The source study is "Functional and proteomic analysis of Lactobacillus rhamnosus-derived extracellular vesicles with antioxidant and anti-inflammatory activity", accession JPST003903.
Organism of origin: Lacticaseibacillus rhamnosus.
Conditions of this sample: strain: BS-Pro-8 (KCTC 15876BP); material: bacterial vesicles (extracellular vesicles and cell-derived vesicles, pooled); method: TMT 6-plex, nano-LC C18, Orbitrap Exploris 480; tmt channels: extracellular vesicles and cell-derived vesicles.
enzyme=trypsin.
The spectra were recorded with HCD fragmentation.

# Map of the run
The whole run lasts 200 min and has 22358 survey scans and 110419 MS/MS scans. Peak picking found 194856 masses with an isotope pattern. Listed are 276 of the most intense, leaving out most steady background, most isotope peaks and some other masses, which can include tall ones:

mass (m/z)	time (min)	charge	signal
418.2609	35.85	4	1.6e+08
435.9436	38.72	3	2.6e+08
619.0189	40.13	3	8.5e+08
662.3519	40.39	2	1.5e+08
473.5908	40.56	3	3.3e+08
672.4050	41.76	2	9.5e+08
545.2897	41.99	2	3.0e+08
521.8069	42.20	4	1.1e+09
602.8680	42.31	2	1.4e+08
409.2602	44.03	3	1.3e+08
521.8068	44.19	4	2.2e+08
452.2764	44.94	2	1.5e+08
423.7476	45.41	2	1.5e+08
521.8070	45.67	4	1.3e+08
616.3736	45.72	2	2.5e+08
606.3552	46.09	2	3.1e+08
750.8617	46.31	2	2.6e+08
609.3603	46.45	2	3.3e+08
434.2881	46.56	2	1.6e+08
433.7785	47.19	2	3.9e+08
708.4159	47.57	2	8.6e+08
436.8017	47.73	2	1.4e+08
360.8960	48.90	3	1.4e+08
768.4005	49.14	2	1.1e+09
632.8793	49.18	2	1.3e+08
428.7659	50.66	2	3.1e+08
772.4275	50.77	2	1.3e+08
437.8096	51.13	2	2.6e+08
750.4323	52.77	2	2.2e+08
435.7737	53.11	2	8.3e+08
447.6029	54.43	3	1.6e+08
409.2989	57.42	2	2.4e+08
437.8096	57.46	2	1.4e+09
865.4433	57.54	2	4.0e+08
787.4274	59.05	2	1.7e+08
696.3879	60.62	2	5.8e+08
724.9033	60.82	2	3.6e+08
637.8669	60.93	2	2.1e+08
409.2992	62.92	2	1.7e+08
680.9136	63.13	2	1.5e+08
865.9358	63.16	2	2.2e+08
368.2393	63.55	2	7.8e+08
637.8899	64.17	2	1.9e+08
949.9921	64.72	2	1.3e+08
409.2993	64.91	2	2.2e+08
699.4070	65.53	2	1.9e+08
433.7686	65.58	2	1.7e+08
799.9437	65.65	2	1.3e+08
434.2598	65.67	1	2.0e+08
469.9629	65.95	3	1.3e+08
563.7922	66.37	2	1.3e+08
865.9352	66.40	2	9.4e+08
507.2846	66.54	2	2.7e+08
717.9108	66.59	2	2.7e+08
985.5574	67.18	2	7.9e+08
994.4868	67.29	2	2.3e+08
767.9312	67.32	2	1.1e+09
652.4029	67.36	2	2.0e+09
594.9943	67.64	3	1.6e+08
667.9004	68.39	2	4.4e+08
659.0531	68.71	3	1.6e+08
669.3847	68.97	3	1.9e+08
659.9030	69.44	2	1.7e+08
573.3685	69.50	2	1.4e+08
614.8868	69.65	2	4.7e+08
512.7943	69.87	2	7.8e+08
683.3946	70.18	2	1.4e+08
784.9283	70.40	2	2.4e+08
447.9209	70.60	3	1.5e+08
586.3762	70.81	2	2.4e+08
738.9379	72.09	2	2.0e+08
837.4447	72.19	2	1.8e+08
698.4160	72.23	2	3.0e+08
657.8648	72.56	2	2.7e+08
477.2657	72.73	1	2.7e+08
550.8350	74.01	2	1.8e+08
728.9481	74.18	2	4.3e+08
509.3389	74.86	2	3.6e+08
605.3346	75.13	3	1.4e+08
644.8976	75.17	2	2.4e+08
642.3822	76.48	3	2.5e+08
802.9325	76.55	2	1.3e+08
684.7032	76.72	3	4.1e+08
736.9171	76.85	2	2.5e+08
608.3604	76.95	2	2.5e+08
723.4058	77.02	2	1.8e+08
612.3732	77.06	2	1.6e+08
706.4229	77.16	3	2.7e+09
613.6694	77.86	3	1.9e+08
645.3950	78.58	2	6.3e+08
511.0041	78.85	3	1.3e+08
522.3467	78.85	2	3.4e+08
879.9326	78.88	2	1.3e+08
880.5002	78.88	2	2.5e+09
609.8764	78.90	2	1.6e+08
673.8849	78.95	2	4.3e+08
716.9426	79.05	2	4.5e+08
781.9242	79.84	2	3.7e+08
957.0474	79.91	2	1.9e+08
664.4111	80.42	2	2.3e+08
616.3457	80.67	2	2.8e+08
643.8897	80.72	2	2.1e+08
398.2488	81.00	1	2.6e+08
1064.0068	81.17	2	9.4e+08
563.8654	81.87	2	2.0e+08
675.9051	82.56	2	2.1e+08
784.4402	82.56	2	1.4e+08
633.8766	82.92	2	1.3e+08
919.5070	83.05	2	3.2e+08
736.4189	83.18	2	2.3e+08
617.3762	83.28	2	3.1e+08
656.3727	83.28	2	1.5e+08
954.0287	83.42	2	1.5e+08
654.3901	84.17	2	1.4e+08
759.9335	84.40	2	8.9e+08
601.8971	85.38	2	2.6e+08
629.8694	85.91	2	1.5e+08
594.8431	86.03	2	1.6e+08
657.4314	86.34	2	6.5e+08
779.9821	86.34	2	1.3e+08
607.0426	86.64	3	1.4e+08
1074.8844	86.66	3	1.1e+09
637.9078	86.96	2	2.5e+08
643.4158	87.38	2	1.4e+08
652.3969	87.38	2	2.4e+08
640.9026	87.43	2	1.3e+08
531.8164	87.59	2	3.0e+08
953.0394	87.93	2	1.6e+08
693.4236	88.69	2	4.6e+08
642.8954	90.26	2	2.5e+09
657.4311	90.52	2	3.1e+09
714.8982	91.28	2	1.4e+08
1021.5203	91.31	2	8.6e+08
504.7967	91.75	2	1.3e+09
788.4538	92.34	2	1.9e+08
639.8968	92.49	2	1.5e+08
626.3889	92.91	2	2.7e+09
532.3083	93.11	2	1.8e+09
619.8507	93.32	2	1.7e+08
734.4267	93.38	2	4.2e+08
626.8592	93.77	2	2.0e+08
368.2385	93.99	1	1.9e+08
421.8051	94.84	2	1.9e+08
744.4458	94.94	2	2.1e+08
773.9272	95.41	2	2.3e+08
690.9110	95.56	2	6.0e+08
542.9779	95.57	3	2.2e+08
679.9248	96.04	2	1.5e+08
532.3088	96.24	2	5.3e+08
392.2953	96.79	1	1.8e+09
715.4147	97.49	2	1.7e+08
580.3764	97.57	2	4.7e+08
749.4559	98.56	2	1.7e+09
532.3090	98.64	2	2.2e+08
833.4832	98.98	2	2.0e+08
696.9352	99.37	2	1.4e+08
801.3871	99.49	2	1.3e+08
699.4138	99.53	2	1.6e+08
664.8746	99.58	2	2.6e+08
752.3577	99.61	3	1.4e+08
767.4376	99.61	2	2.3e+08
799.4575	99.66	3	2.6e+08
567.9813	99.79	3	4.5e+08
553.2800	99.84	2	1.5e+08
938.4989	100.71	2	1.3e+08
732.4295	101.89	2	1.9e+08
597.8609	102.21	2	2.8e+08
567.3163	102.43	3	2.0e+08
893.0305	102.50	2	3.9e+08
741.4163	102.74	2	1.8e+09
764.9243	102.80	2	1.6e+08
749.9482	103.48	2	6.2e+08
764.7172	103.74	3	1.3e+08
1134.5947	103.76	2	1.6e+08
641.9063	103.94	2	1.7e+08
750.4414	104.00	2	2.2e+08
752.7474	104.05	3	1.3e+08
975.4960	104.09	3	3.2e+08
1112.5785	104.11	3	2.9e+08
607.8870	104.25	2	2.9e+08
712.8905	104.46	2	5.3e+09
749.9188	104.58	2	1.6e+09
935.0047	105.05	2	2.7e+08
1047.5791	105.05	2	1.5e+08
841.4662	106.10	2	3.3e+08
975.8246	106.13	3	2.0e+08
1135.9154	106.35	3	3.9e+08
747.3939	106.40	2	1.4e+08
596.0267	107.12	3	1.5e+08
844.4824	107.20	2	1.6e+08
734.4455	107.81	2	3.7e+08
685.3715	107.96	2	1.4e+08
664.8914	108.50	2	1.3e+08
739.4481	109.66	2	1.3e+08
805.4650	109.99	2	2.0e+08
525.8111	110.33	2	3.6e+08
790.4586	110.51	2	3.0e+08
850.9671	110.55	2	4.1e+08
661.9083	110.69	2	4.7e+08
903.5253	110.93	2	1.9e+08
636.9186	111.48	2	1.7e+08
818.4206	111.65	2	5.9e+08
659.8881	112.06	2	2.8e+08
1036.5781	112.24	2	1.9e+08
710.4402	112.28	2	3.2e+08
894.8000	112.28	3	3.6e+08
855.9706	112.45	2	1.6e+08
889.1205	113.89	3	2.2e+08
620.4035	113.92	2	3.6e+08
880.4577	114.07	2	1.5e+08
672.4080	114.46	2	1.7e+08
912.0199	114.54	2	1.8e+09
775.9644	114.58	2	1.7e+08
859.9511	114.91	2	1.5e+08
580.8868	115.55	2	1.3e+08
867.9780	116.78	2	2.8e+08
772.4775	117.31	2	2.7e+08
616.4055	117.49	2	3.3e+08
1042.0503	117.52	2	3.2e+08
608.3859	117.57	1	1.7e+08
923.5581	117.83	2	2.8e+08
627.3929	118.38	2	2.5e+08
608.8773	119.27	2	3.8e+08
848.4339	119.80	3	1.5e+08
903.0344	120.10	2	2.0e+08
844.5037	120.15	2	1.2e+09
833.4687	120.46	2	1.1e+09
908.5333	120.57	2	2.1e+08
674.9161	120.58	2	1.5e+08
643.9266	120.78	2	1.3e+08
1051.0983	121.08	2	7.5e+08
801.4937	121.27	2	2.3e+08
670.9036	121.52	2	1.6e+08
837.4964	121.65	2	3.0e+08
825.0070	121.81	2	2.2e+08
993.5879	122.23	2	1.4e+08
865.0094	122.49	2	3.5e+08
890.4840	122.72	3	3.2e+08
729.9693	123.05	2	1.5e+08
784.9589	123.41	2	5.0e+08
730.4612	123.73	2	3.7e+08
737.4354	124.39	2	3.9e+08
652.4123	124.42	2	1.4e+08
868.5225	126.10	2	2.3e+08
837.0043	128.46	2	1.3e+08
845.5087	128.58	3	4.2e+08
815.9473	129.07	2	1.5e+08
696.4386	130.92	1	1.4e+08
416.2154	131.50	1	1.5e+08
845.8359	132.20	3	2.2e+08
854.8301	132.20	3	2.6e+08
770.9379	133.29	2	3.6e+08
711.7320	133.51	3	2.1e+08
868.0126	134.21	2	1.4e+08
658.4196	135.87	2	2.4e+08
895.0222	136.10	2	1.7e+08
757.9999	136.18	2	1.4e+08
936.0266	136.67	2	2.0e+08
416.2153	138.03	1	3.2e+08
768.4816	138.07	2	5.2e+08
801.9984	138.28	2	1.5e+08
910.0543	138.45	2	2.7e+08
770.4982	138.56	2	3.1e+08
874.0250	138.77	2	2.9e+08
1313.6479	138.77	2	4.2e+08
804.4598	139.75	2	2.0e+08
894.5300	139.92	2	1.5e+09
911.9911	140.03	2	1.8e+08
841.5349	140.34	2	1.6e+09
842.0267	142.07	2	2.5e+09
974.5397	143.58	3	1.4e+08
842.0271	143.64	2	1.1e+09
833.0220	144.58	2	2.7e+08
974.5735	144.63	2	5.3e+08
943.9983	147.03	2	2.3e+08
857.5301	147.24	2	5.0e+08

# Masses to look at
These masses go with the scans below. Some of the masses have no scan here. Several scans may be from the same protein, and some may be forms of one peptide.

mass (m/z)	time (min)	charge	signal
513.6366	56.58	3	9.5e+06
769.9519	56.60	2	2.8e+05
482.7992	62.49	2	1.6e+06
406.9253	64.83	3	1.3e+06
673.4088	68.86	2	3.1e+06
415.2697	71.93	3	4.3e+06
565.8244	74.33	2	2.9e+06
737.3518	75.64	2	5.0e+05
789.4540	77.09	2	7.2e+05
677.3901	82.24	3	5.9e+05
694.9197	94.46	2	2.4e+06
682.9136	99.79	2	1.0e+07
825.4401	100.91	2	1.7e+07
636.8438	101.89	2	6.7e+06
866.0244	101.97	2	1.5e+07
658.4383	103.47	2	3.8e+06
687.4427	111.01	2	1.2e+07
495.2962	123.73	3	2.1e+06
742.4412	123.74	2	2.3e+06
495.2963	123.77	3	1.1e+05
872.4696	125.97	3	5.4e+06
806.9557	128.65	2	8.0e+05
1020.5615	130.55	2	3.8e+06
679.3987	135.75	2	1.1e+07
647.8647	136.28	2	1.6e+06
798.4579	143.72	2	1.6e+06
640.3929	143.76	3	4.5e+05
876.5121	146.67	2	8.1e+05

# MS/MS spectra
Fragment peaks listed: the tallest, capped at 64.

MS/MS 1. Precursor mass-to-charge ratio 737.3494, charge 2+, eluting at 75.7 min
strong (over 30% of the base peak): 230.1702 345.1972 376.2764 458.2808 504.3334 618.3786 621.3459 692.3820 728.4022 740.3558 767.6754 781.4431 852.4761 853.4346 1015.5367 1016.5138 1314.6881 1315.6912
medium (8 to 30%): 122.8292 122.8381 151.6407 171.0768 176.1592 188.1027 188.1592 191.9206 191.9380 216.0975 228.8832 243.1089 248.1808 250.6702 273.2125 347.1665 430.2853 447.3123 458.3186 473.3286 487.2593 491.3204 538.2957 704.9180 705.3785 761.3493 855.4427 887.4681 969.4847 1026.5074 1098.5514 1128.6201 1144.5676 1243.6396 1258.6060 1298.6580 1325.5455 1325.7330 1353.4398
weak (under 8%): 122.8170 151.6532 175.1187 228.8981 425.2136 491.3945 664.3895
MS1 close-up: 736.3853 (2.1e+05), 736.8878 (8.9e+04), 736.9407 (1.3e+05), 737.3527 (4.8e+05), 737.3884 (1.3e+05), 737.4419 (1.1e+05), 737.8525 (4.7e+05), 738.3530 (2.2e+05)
Peak assignments: y1 = 175.1187, a2 = 188.1027, b2 = 216.0975, y3 = 425.2136, y4 = 538.2957, y6 = 740.3558, y7 = 853.4346, y9 = 1144.5676, y10 = 1258.6060
Candidate: NTNQYISDLSYR
Est. probability: 0.90
Other possibilities: n/a

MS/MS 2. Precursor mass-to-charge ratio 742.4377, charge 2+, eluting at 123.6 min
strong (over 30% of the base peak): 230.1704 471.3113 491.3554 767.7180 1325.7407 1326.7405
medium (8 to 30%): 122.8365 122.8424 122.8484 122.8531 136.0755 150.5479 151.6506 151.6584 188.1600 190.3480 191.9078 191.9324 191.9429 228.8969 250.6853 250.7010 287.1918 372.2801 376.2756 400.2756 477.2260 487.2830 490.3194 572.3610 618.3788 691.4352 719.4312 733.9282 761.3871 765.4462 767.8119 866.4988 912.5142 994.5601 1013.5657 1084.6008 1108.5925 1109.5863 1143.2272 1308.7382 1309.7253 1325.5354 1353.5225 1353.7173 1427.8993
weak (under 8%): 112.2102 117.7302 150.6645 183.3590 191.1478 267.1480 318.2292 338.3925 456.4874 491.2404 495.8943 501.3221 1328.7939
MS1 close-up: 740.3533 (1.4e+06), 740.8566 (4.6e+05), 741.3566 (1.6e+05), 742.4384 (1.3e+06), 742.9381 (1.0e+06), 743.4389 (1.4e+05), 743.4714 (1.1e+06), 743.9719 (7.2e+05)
Peak assignments: tag ion = 230.1704, b1 = 287.1918, a2 = 372.2801, y1 = 376.2756, b2 = 400.2756, b3 = 471.3113, y2 = 490.3194, b4 = 572.3610, y3 = 618.3788, a5 = 691.4352, b5 = 719.4312, p-NH3++ = 733.9282, y4 = 765.4462, b6 = 866.4988, y5 = 912.5142, b7 = 994.5601, y6 = 1013.5657, y7 = 1084.6008, b8 = 1108.5925, b8 13C = 1109.5863
Candidate: (tmt)-GLATFFQNK(tmt)
Est. probability: 0.99
Other possibilities: n/a

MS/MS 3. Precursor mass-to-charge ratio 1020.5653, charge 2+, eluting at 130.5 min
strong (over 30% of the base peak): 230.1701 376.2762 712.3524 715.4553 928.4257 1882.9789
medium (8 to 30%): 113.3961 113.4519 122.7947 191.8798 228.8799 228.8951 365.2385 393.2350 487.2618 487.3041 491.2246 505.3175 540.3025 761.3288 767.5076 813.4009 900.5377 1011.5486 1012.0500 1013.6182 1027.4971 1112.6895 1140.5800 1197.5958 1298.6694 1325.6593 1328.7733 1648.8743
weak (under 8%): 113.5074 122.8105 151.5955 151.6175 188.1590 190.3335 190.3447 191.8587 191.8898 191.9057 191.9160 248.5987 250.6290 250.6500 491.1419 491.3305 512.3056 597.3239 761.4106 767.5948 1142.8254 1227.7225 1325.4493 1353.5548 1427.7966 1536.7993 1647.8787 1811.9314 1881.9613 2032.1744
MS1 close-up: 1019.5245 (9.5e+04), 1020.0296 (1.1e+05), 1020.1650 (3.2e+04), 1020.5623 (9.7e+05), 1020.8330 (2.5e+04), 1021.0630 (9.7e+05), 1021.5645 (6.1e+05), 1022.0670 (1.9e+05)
Peak assignments: tag ion = 230.1701, a1 = 365.2385, y1 = 376.2762, b1 = 393.2350, y2-H2O = 487.3041, y2 = 505.3175, a2 = 512.3056, b2 = 540.3025, b3 = 597.3239, b4 = 712.3524, y4 = 715.4553, b5 = 813.4009, y6 = 900.5377, b6 = 928.4257, p-H2O++ = 1011.5486, p-NH3++ = 1012.0500, y7 = 1013.6182, b7 = 1027.4971, y8 = 1112.6895, b8 = 1140.5800, b9 = 1197.5958, y9 = 1227.7225, b10 = 1325.6593, y10 = 1328.7733, y13 = 1647.8787, y13 13C = 1648.8743
Candidate: (tmt)-YFGDTDVLGQPLEK(tmt)
Est. probability: 0.90
Other possibilities: n/a

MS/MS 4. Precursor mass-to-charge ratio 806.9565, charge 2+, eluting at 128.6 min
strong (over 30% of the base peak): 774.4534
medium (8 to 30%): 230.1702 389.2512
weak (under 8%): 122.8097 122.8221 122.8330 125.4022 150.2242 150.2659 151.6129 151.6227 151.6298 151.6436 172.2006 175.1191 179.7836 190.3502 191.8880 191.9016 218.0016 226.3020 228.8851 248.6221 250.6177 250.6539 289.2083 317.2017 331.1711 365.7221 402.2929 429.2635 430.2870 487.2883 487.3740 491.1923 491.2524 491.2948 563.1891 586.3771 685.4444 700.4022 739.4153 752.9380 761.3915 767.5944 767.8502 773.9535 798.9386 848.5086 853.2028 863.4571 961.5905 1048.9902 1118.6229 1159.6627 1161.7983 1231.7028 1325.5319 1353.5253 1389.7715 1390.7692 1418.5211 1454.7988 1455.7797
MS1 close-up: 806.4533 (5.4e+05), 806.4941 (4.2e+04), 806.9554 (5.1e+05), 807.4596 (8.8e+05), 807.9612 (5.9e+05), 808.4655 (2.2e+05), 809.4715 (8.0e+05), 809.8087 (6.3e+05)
Peak assignments: y1 = 175.1191, tag ion = 230.1702, a1 = 289.2083, b1 = 317.2017, y3 = 389.2512, a2 = 402.2929, b2 = 430.2870, b4 = 586.3771, b5 = 685.4444, y6-CH4SO = 700.4022, p-CH4SO++ = 774.4534, b6 = 848.5086, y7-CH4SO = 863.4571, b7 = 961.5905, y10-CH4SO = 1118.6229, b9-CH4SO = 1159.6627, y11-CH4SO = 1231.7028
Candidate: (tmt)-SIGVVYLM(ox)DITR at M+1
Est. probability: 0.90
Other possibilities: n/a

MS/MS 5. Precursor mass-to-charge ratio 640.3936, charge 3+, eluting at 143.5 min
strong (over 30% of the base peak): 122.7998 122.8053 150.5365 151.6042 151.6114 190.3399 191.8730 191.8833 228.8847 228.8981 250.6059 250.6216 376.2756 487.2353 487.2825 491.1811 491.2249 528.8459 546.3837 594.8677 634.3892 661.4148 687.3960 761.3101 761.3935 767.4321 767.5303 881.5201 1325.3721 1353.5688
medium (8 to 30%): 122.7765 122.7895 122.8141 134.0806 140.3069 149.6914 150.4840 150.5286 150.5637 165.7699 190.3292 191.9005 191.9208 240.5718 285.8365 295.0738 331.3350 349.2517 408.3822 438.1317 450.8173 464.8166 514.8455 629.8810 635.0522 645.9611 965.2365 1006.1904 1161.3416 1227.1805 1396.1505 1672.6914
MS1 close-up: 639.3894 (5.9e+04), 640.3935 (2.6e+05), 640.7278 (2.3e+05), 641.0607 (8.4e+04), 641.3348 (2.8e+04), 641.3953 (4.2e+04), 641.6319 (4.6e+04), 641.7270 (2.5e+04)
Peak assignments: y1 = 376.2756, b4++ = 464.8166, b5++ = 528.8459, y3 = 546.3837, b7++ = 629.8810, p-H2O+++ = 634.3892, y4 = 661.4148, b8++ = 687.3960
Candidate: (tmt)-K(tmt)VLEQMADAVK(tmt)
Est. probability: 0.65
Other possibilities: n/a

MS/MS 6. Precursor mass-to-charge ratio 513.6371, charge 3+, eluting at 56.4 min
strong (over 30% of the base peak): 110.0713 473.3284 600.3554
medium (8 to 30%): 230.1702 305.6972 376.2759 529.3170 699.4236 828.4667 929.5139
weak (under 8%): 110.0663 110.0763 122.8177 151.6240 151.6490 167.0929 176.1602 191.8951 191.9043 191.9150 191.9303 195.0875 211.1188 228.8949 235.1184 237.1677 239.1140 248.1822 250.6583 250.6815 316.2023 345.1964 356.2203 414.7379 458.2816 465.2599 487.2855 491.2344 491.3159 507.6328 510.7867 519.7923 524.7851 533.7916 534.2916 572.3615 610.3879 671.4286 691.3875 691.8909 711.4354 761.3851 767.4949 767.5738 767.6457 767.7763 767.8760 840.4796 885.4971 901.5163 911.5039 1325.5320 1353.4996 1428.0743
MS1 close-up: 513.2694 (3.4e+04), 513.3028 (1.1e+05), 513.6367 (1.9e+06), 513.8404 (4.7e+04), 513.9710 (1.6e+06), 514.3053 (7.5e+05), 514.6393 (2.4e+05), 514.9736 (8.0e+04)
Peak assignments: imm(H) = 110.0713, int. TH-CO = 211.1188, tag ion = 230.1702, int. HP = 235.1184, y2++ = 237.1677, int. TH = 239.1140, y3++ = 305.6972, b1 = 345.1964, y4++ = 356.2203, y1 = 376.2759, b2 = 458.2816, y2 = 473.3284, p-H2O+++ = 507.6328, b8-H2O++ = 524.7851, b3 = 529.3170, b8++ = 533.7916, a4 = 572.3615, b4 = 600.3554, y3 = 610.3879, a5 = 671.4286, b5 = 699.4236, y4 = 711.4354, b6 = 828.4667, y5 = 840.4796, a7 = 901.5163, b7-H2O = 911.5039, b7 = 929.5139
Candidate: (tmt)-DIAAVETHPK(tmt)
Est. probability: 0.99
Other possibilities: n/a

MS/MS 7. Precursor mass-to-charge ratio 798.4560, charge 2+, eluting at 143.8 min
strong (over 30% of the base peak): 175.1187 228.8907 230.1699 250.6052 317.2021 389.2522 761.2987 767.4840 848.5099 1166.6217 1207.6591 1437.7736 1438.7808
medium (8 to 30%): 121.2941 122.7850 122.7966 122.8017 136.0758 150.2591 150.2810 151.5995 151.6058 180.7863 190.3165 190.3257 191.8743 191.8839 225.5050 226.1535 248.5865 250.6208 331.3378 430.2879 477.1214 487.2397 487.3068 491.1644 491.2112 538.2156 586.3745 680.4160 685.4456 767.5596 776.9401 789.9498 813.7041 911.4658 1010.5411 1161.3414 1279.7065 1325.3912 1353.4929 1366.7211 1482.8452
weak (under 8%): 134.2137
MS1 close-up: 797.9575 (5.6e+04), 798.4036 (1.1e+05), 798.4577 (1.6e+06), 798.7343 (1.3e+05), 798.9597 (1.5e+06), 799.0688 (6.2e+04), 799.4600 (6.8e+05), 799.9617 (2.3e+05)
Peak assignments: imm(Y) = 136.0758, y1 = 175.1187, tag ion = 230.1699, b1 = 317.2021, y3 = 389.2522, b2 = 430.2879, b3 = 487.3068, b4 = 586.3745, b5 = 685.4456, p-NH3++ = 789.9498, b6 = 848.5099, y7 = 911.4658, y8 = 1010.5411, y10 = 1166.6217, b9 = 1207.6591, y11 = 1279.7065
Candidate: (tmt)-SIGVVYLMDITR
Est. probability: 0.99
Other possibilities: n/a

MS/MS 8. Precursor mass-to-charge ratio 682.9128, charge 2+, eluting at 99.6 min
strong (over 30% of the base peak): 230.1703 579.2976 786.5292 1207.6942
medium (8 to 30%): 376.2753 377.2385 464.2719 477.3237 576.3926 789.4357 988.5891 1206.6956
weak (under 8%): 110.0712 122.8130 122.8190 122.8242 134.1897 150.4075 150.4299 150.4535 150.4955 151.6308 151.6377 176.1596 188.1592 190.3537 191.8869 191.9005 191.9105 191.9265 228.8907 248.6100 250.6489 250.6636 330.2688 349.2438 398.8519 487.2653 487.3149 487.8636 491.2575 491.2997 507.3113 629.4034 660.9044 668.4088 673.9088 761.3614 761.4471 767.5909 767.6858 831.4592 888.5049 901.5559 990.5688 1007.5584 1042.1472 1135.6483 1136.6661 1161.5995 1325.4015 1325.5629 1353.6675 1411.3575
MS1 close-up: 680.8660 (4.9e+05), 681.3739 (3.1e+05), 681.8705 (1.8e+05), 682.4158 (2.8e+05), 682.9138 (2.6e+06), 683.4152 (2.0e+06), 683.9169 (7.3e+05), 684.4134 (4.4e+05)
Peak assignments: tag ion = 230.1703, a1 = 349.2438, y1 = 376.2753, b1 = 377.2385, b2 = 464.2719, y2 = 477.3237, y3 = 576.3926, b3 = 579.2976, p-H2O++ = 673.9088, y5 = 786.5292, b5 = 789.4357, b6 = 888.5049, y6 = 901.5559, y7 = 988.5891
Candidate: (tmt)-FSDPIVTK(tmt)
Est. probability: 0.99
Other possibilities: n/a

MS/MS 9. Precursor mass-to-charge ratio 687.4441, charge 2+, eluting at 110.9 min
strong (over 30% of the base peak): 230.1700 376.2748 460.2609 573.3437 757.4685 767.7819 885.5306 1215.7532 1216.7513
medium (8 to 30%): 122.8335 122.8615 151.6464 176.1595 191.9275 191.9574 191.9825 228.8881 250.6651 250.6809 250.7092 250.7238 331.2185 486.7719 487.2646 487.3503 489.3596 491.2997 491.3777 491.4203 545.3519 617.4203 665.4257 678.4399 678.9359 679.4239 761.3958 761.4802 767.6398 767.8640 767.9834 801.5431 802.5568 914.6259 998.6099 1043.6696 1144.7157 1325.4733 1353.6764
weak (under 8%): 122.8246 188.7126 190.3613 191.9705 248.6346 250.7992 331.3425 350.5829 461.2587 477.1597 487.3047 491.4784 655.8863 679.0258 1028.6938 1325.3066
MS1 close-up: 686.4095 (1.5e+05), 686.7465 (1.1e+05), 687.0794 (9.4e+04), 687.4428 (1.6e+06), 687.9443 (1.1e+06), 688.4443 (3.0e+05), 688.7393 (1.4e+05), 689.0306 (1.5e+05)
Peak assignments: tag ion = 230.1700, b1 = 331.2185, y1 = 376.2748, b2 = 460.2609, y2 = 489.3596, a3 = 545.3519, b3 = 573.3437, y3 = 617.4203, p-H2O++ = 678.4399, p-NH3++ = 678.9359, b5 = 757.4685, y5 = 801.5431, b6 = 885.5306, y6 = 914.6259, b7 = 998.6099, y7 = 1043.6696
Candidate: (tmt)-TELLAQIK(tmt)
Est. probability: 0.99
Other possibilities: n/a

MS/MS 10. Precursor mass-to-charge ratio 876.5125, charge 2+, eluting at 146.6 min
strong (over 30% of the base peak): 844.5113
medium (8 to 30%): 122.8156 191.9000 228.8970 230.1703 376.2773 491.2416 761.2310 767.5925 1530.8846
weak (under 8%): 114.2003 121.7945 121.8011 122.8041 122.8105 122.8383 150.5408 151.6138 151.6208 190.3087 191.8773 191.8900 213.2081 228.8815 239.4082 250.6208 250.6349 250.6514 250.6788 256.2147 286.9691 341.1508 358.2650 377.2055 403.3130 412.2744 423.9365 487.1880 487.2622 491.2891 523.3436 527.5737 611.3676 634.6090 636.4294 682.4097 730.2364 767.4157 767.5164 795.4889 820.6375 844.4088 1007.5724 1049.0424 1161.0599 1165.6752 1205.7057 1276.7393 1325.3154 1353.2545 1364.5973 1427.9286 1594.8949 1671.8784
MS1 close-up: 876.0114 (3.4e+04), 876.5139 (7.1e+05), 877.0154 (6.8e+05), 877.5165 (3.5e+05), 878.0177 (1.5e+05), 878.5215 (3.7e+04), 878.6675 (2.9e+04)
Peak assignments: tag ion = 230.1703, y1-H2O = 358.2650, y1 = 376.2773, b1 = 377.2055, b2-CH4SO = 412.2744, y2 = 523.3436, b4-CH4SO = 611.3676, y3 = 636.4294, b5-CH4SO = 682.4097, b6-CH4SO = 795.4889, p-CH4SO++ = 844.5113, b9-CH4SO = 1165.6752, y8 = 1205.7057, y9 = 1276.7393
Candidate: (tmt)-M(ox)VAQALQELFK(tmt)
Est. probability: 0.90
Other possibilities: n/a

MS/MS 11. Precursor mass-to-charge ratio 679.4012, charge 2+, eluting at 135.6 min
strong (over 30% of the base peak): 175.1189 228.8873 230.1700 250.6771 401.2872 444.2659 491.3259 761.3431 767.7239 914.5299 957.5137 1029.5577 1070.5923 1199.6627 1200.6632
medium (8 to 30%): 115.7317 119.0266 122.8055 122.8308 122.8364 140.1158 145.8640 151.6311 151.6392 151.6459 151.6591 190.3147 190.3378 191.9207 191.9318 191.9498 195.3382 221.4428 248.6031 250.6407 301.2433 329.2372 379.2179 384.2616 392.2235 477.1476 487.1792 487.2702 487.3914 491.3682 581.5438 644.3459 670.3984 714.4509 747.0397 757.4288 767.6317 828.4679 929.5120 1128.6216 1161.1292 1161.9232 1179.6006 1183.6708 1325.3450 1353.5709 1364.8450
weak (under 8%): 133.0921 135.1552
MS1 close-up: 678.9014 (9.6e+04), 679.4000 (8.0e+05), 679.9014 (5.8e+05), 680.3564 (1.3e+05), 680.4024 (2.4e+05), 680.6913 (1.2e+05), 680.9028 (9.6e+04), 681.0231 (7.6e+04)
Peak assignments: y1 = 175.1189, tag ion = 230.1700, a1 = 301.2433, b1 = 329.2372, y3-NH3 = 384.2616, y3 = 401.2872, b2 = 444.2659, b4 = 644.3459, p-H2O++ = 670.3984, y6 = 714.4509, b5 = 757.4288, b6 = 828.4679, y8 = 914.5299, a7 = 929.5120, b7 = 957.5137, y9 = 1029.5577, b8 = 1070.5923, b9 = 1183.6708
Candidate: (tmt)-VDAELAELIR
Est. probability: 0.99
Other possibilities: n/a

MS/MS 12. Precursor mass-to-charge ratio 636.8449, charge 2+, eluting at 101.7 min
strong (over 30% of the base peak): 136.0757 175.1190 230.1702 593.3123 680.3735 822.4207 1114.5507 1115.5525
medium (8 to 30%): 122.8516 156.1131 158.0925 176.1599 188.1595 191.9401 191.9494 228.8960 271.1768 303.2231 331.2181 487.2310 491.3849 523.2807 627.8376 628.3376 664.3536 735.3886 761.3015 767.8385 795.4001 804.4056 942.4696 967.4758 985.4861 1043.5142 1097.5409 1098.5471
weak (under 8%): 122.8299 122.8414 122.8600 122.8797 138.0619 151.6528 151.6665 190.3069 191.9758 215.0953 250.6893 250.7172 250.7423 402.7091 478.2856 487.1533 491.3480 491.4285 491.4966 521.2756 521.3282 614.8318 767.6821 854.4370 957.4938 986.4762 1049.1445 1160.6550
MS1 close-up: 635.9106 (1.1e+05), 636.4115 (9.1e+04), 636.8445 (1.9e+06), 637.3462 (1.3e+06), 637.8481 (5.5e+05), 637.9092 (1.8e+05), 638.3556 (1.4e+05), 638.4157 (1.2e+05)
Peak assignments: imm(Y) = 136.0757, y1-NH3 = 158.0925, y1 = 175.1190, tag ion = 230.1702, y2-NH3 = 271.1768, a1 = 303.2231, b1 = 331.2181, b2 = 478.2856, y4-NH3 = 521.2756, b3 = 593.3123, p-H2O++ = 627.8376, p-H2O++ 13C = 628.3376, b4 = 664.3536, y6 = 680.3735, b5 = 735.3886, y7 = 795.4001, b6-H2O = 804.4056, b6 = 822.4207, y8 = 942.4696, a7 = 957.4938, b7-H2O = 967.4758, b7 = 985.4861
Candidate: (tmt)-TFDAASYLR
Est. probability: 0.99
Other possibilities: n/a

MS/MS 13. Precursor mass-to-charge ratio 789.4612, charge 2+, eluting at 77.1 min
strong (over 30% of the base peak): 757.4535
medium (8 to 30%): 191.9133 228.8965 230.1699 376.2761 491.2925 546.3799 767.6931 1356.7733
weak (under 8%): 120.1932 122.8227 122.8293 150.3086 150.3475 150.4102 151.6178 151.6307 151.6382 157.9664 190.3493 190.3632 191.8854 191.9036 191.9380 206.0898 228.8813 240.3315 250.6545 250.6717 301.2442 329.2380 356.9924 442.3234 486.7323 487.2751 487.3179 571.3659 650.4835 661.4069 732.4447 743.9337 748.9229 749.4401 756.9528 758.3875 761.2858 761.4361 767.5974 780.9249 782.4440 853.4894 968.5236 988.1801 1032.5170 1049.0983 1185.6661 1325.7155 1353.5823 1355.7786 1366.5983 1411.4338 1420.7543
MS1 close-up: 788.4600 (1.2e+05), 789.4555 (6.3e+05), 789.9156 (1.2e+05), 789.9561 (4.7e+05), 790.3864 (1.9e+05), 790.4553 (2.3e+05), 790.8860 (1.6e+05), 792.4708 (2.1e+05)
Peak assignments: tag ion = 230.1699, a1 = 301.2442, b1 = 329.2380, y1 = 376.2761, b2 = 442.3234, y3 = 546.3799, b3 = 571.3659, y4 = 661.4069, y5 = 732.4447, p-CH4SO++ = 757.4535, b7-CH4SO = 968.5236, b7 = 1032.5170, y9-CH4SO = 1185.6661
Candidate: (tmt)-VLEQM(ox)ADAVK(tmt)
Est. probability: 0.90
Other possibilities: n/a

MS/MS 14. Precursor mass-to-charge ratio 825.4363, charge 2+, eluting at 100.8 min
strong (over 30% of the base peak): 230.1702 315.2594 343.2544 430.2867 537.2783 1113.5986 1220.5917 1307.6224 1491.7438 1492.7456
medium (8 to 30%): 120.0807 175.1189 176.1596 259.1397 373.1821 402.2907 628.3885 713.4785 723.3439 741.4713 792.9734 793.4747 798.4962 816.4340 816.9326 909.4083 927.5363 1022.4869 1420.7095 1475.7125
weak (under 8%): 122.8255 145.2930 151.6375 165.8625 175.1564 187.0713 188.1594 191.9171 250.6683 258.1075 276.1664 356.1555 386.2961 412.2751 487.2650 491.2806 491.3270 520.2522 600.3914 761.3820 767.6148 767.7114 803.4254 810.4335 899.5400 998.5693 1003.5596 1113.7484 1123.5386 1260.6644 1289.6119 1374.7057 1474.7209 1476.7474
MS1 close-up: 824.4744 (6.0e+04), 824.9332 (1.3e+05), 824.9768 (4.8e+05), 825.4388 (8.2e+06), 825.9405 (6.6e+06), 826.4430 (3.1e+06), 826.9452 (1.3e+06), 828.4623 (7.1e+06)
Peak assignments: imm(F) = 120.0807, y1 = 175.1189, int. GE = 187.0713, tag ion = 230.1702, int. GEA = 258.1075, y2-NH3 = 259.1397, y2 = 276.1664, a1 = 315.2594, b1 = 343.2544, y3-NH3 = 373.1821, a2 = 402.2907, b2-H2O = 412.2751, b2 = 430.2867, y4-NH3 = 520.2522, y4 = 537.2783, a4 = 600.3914, b4 = 628.3885, a5 = 713.4785, y6 = 723.3439, b5 = 741.4713, b6 = 798.4962, p-H2O++ = 816.4340, p-NH3++ = 816.9326, a7 = 899.5400, y8 = 909.4083, b7 = 927.5363, b8 = 998.5693, y9 = 1022.4869, b9 = 1113.5986, y10 = 1123.5386, y11 = 1220.5917, b10 = 1260.6644, y12-H2O = 1289.6119, y12 = 1307.6224, b11 = 1374.7057
Candidate: (tmt)-LSPTIGEADFNTR
Est. probability: 0.99
Other possibilities: n/a

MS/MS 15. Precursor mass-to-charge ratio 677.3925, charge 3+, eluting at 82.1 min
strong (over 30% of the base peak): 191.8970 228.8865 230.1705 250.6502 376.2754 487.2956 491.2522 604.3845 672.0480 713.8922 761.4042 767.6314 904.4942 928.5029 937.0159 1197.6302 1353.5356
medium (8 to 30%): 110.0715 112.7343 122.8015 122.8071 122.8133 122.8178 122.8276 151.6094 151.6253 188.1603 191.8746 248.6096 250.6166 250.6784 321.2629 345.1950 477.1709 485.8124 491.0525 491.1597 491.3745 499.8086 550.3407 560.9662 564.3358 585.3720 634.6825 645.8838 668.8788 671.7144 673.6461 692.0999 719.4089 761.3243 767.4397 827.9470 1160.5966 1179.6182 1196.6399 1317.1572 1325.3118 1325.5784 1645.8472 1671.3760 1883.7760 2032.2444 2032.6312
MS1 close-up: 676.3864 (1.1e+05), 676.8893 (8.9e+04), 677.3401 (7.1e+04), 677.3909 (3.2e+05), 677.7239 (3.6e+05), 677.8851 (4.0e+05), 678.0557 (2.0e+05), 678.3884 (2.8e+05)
Peak assignments: tag ion = 230.1705, y1 = 376.2754, b4++ = 499.8086, y3 = 604.3845, p-NH3+++ = 671.7144, p-NH3+++ 13C = 672.0480, b8++ = 713.8922, y4 = 719.4089, b10++ = 827.9470, y6 = 904.4942, y8 = 1179.6182
Candidate: (tmt)-K(tmt)YTFQGQDLDK(tmt)
Est. probability: 0.99
Other possibilities: n/a

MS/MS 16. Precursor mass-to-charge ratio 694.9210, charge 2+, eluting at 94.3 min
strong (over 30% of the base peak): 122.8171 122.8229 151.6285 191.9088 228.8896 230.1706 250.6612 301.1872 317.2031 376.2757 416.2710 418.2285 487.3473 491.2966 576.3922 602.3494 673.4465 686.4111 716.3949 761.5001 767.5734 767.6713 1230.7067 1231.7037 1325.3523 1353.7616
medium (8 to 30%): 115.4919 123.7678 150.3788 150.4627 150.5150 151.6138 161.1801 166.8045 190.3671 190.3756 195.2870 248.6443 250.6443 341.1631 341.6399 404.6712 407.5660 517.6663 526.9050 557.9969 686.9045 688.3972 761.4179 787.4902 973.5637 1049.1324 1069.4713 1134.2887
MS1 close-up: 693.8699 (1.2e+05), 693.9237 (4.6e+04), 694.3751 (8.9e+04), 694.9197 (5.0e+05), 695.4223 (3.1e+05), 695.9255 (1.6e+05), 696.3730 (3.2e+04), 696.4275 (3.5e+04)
Peak assignments: tag ion = 230.1706, b1 = 317.2031, y1 = 376.2757, b2 = 416.2710, y3 = 576.3922, b3 = 602.3494, y4 = 673.4465, p-NH3++ = 686.4111, a4 = 688.3972, b4 = 716.3949, y5 = 787.4902, y6 = 973.5637
Candidate: (tmt)-SVWNPSIK(tmt)
Est. probability: 0.99
Other possibilities: n/a

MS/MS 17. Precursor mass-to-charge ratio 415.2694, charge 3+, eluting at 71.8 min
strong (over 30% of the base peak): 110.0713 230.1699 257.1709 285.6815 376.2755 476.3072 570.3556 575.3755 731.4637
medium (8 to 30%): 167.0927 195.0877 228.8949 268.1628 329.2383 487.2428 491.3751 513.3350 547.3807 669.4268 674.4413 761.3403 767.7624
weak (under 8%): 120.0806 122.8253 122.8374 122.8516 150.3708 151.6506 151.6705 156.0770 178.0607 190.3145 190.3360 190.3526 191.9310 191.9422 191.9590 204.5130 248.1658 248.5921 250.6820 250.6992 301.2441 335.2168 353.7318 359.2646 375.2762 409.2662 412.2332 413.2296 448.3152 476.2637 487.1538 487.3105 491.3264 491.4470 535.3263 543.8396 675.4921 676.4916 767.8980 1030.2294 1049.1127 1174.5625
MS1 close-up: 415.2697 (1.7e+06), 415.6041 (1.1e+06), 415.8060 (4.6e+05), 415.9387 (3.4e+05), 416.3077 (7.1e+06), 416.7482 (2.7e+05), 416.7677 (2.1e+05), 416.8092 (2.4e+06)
Peak assignments: imm(H) = 110.0713, imm(F) = 120.0806, int. GH-CO = 167.0927, int. GH = 195.0877, tag ion = 230.1699, y2++ = 257.1709, y3++ = 285.6815, a1 = 301.2441, b1 = 329.2383, y4++ = 335.2168, y1 = 376.2755, p-H2O+++ = 409.2662, a2 = 448.3152, b2 = 476.3072, y2 = 513.3350, a3 = 547.3807, y3 = 570.3556, b3 = 575.3755, y4 = 669.4268, b4 = 674.4413, b5 = 731.4637
Candidate: (tmt)-VFVVGHK(tmt)
Est. probability: 0.99
Other possibilities: n/a

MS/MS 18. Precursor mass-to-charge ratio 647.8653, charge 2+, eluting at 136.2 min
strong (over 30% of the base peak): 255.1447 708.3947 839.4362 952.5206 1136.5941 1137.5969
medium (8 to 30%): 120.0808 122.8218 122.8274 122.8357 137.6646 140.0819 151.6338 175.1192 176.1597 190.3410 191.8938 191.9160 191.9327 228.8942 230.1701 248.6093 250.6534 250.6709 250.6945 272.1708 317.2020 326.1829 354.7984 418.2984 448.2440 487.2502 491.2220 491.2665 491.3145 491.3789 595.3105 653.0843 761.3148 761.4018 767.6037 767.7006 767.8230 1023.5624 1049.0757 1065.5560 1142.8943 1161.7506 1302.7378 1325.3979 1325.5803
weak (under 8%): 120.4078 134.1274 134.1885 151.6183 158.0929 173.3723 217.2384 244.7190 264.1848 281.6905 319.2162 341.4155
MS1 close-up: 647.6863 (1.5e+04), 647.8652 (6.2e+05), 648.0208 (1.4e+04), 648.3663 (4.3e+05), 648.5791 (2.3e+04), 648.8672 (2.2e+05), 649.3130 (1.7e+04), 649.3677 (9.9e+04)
Peak assignments: imm(F) = 120.0808, y1-NH3 = 158.0929, y1 = 175.1192, tag ion = 230.1701, y2-NH3 = 255.1447, y2 = 272.1708, b1 = 317.2020, y3-NH3 = 326.1829, b2 = 448.2440, b3 = 595.3105, b4 = 708.3947, b5 = 839.4362, b6 = 952.5206, b7 = 1023.5624
Candidate: (tmt)-SMFLMLAPR
Est. probability: 0.99
Other possibilities: n/a

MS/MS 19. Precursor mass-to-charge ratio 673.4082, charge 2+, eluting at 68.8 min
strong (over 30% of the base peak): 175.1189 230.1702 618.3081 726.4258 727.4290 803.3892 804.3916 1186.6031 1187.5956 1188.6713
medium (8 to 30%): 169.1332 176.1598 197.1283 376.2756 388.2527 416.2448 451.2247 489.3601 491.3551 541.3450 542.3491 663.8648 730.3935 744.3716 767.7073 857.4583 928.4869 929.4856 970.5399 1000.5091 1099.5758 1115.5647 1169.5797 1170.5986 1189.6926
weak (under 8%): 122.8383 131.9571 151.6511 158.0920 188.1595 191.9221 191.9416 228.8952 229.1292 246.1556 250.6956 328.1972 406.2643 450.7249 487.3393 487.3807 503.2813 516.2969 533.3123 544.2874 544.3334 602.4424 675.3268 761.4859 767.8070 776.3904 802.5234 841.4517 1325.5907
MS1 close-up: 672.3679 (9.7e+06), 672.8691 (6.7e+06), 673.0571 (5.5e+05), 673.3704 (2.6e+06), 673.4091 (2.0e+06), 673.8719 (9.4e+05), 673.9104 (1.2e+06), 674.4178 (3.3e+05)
Peak assignments: tag ion = 230.1702, y1 = 376.2756, y2 = 489.3601, a3 = 516.2969, b3 = 544.2874, y3 = 602.4424, b5 = 744.3716, y5 = 802.5234, b6 = 857.4583, b7 = 970.5399
Candidate: (tmt)-GEQEALIK(tmt)
Est. probability: 0.90
Other possibilities: n/a
Probable co-eluting peptide: (tmt)-WSDGQPVVAR [z=2] - y1 = 175.1189, y2 = 246.1556, b2 = 503.2813, y5 = 541.3450, b3 = 618.3081, b4 = 675.3268, y7 = 726.4258, b5 = 803.3892, y8 = 841.4517, y9 = 928.4869

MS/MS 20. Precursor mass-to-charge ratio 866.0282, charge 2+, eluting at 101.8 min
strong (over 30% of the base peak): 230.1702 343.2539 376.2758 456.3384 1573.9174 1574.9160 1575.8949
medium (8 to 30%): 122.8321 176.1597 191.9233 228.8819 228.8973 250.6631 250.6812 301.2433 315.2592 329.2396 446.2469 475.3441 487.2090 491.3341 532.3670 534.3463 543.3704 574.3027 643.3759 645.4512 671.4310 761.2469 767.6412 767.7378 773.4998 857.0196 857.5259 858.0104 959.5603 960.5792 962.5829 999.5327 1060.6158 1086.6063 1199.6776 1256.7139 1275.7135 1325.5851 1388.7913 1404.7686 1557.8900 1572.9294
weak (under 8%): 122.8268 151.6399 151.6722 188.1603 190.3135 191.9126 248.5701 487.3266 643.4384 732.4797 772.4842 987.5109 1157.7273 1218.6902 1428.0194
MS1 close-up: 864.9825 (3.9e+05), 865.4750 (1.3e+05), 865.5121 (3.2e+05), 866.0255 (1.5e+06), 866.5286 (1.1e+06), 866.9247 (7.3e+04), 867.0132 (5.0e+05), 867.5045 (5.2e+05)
Peak assignments: tag ion = 230.1702, a1 = 315.2592, b1 = 343.2539, y1 = 376.2758, b2 = 456.3384, y2 = 475.3441, y3 = 532.3670, b3 = 543.3704, a4 = 643.4384, y4 = 645.4512, b4 = 671.4310, b5 = 772.4842, y5 = 773.4998, p-H2O++ = 857.0196, p-NH3++ = 857.5259, y7 = 959.5603, y8 = 1060.6158, b8 = 1086.6063, b9 = 1199.6776, b10 = 1256.7139, y10 = 1275.7135, y11 = 1388.7913
Candidate: (tmt)-LISQTGEQLGVK(tmt)
Est. probability: 0.99
Other possibilities: n/a
Probable co-eluting peptide: (tmt)-VWQQESIVSAK(tmt) [z=2] - y3 = 534.3463, b3 = 643.3759, b6 = 987.5109, y9 = 1218.6902, y10 = 1404.7686

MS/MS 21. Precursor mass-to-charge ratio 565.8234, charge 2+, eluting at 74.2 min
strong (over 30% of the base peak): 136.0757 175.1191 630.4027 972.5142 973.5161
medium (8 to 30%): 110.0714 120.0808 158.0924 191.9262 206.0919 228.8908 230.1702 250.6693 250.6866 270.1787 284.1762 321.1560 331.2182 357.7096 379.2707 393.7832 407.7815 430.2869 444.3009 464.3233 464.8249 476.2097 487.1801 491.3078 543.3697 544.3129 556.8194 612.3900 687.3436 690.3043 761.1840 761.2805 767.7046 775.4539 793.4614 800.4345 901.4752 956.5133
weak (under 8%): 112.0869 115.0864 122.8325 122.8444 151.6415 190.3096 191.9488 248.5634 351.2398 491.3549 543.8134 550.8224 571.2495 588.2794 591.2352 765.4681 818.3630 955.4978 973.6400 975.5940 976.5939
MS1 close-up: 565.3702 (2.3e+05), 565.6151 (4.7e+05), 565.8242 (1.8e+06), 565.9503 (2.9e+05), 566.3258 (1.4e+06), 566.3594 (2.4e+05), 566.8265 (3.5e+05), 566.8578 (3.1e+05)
Peak assignments: imm(R-NH3) = 112.0869, imm(Y) = 136.0757, y1-NH3 = 158.0924, y1 = 175.1191, tag ion = 230.1702, y2-NH3 = 321.1560, b1 = 331.2182, b2 = 444.3009, b3 = 543.3697, p-H2O++ = 556.8194, y4-NH3 = 571.2495, y4 = 588.2794, b4-H2O = 612.3900, b4 = 630.4027, y5 = 687.3436, a5 = 765.4681, b5-H2O = 775.4539, b5 = 793.4614, y6 = 800.4345, b6 = 956.5133
Candidate: (tmt)-TLVSYYR
Est. probability: 0.99
Other possibilities: n/a

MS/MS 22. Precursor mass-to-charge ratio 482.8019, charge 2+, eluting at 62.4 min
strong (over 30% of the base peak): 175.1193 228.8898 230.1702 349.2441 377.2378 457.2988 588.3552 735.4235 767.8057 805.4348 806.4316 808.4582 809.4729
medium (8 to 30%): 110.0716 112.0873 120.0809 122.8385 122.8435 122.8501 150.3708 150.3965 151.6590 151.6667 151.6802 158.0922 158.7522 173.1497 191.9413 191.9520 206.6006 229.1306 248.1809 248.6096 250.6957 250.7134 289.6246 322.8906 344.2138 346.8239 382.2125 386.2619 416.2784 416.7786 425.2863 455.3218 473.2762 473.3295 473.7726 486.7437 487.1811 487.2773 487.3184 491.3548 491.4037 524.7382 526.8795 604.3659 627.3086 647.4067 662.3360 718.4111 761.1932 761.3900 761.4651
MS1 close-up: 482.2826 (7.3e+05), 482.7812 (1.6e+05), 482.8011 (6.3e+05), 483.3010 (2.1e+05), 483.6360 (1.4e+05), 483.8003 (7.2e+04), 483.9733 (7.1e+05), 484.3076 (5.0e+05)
Peak assignments: no ion series assigned
Candidate: not identified

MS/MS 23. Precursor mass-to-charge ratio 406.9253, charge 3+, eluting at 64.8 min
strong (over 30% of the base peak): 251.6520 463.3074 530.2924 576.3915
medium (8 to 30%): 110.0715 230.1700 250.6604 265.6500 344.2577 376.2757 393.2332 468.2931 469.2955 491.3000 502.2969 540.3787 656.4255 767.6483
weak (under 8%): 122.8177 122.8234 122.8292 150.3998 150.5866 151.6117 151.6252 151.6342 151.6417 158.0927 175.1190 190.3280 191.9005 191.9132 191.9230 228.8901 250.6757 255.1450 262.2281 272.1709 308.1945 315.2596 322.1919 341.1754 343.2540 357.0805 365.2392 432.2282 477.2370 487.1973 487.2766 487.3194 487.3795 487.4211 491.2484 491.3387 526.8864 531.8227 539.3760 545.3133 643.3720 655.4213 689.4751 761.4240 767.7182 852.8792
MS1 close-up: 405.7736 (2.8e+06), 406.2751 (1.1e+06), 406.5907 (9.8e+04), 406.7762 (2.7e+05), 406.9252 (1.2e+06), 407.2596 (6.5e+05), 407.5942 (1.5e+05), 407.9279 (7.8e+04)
Peak assignments: no ion series assigned
Candidate: unknown

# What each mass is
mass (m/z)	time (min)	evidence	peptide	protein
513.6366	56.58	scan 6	(tmt)-DIAAVETHPK(tmt)	infC
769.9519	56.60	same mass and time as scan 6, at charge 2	(tmt)-DIAAVETHPK(tmt)	infC
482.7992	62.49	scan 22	no label	-
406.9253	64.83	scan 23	no label	-
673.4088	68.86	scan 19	(tmt)-GEQEALIK(tmt)	Cyclic-di-AMP phosphodiesterase (A0A0D6UAE2)
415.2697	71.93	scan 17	(tmt)-VFVVGHK(tmt)	Cyclic-di-AMP phosphodiesterase (A0A0D6UAE2)
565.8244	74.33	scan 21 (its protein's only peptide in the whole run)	(tmt)-TLVSYYR	Cell-wall binding lipoprotein (A0AAP8LX33) (rests on one peptide)
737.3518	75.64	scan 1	NTNQYISDLSYR	Cyclic-di-AMP phosphodiesterase (A0A0D6UAE2)
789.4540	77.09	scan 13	(tmt)-VLEQM(ox)ADAVK(tmt)	infC
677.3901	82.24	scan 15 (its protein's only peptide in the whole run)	(tmt)-K(tmt)YTFQGQDLDK(tmt)	Nucleotide pyrophosphohydrolase (A0AAP8LWX4) (rests on one peptide)
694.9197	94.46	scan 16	(tmt)-SVWNPSIK(tmt)	pstC
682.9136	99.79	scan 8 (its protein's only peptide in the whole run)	(tmt)-FSDPIVTK(tmt)	msrA (rests on one peptide)
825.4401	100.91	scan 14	(tmt)-LSPTIGEADFNTR	infC
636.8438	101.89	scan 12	(tmt)-TFDAASYLR	Cyclic-di-AMP phosphodiesterase (A0A0D6UAE2)
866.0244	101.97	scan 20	(tmt)-LISQTGEQLGVK(tmt)	infC
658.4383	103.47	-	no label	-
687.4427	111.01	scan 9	(tmt)-TELLAQIK(tmt)	Cyclic-di-AMP phosphodiesterase (A0A0D6UAE2)
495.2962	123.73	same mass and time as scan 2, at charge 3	(tmt)-GLATFFQNK(tmt)	pstC
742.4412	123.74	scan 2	(tmt)-GLATFFQNK(tmt)	pstC
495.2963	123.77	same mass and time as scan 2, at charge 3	(tmt)-GLATFFQNK(tmt)	pstC
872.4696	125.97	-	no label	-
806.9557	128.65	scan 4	(tmt)-SIGVVYLM(ox)DITR at M+1	Cyclic-di-AMP phosphodiesterase (A0A0D6UAE2)
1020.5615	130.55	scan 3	(tmt)-YFGDTDVLGQPLEK(tmt)	Cyclic-di-AMP phosphodiesterase (A0A0D6UAE2)
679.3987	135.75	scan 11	(tmt)-VDAELAELIR	Cyclic-di-AMP phosphodiesterase (A0A0D6UAE2)
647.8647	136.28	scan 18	(tmt)-SMFLMLAPR	infC
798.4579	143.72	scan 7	(tmt)-SIGVVYLMDITR	Cyclic-di-AMP phosphodiesterase (A0A0D6UAE2)
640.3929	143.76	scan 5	(tmt)-K(tmt)VLEQMADAVK(tmt) (uncertain)	infC, if the peptide is right
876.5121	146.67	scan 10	(tmt)-M(ox)VAQALQELFK(tmt)	Cyclic-di-AMP phosphodiesterase (A0A0D6UAE2)

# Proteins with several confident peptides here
- Scans 1, 3, 4, 7, 9, 10, 11, 12, 17 and 19: 9 peptides of Cyclic-di-AMP phosphodiesterase (BWR10_00580, A0A0D6UAE2). These scans cover residues 69-80, 84-91, 115-138, 163-174, 337-347, 352-358, 525-533 and 655-662 of its 668 residues.
- Scans 2 and 16: 2 peptides of Phosphate transport system permease protein (pstC, A0A2A5L6Y8). These scans cover residues 47-55 and 65-72 of its 307 residues.
- Scans 6, 13, 14, 18 and 20: 5 peptides of Translation initiation factor IF-3 (infC, A0A0E3D3X0). These scans cover residues 13-24, 85-97, 131-150 and 155-163 of its 166 residues. Scan 5 may belong here too.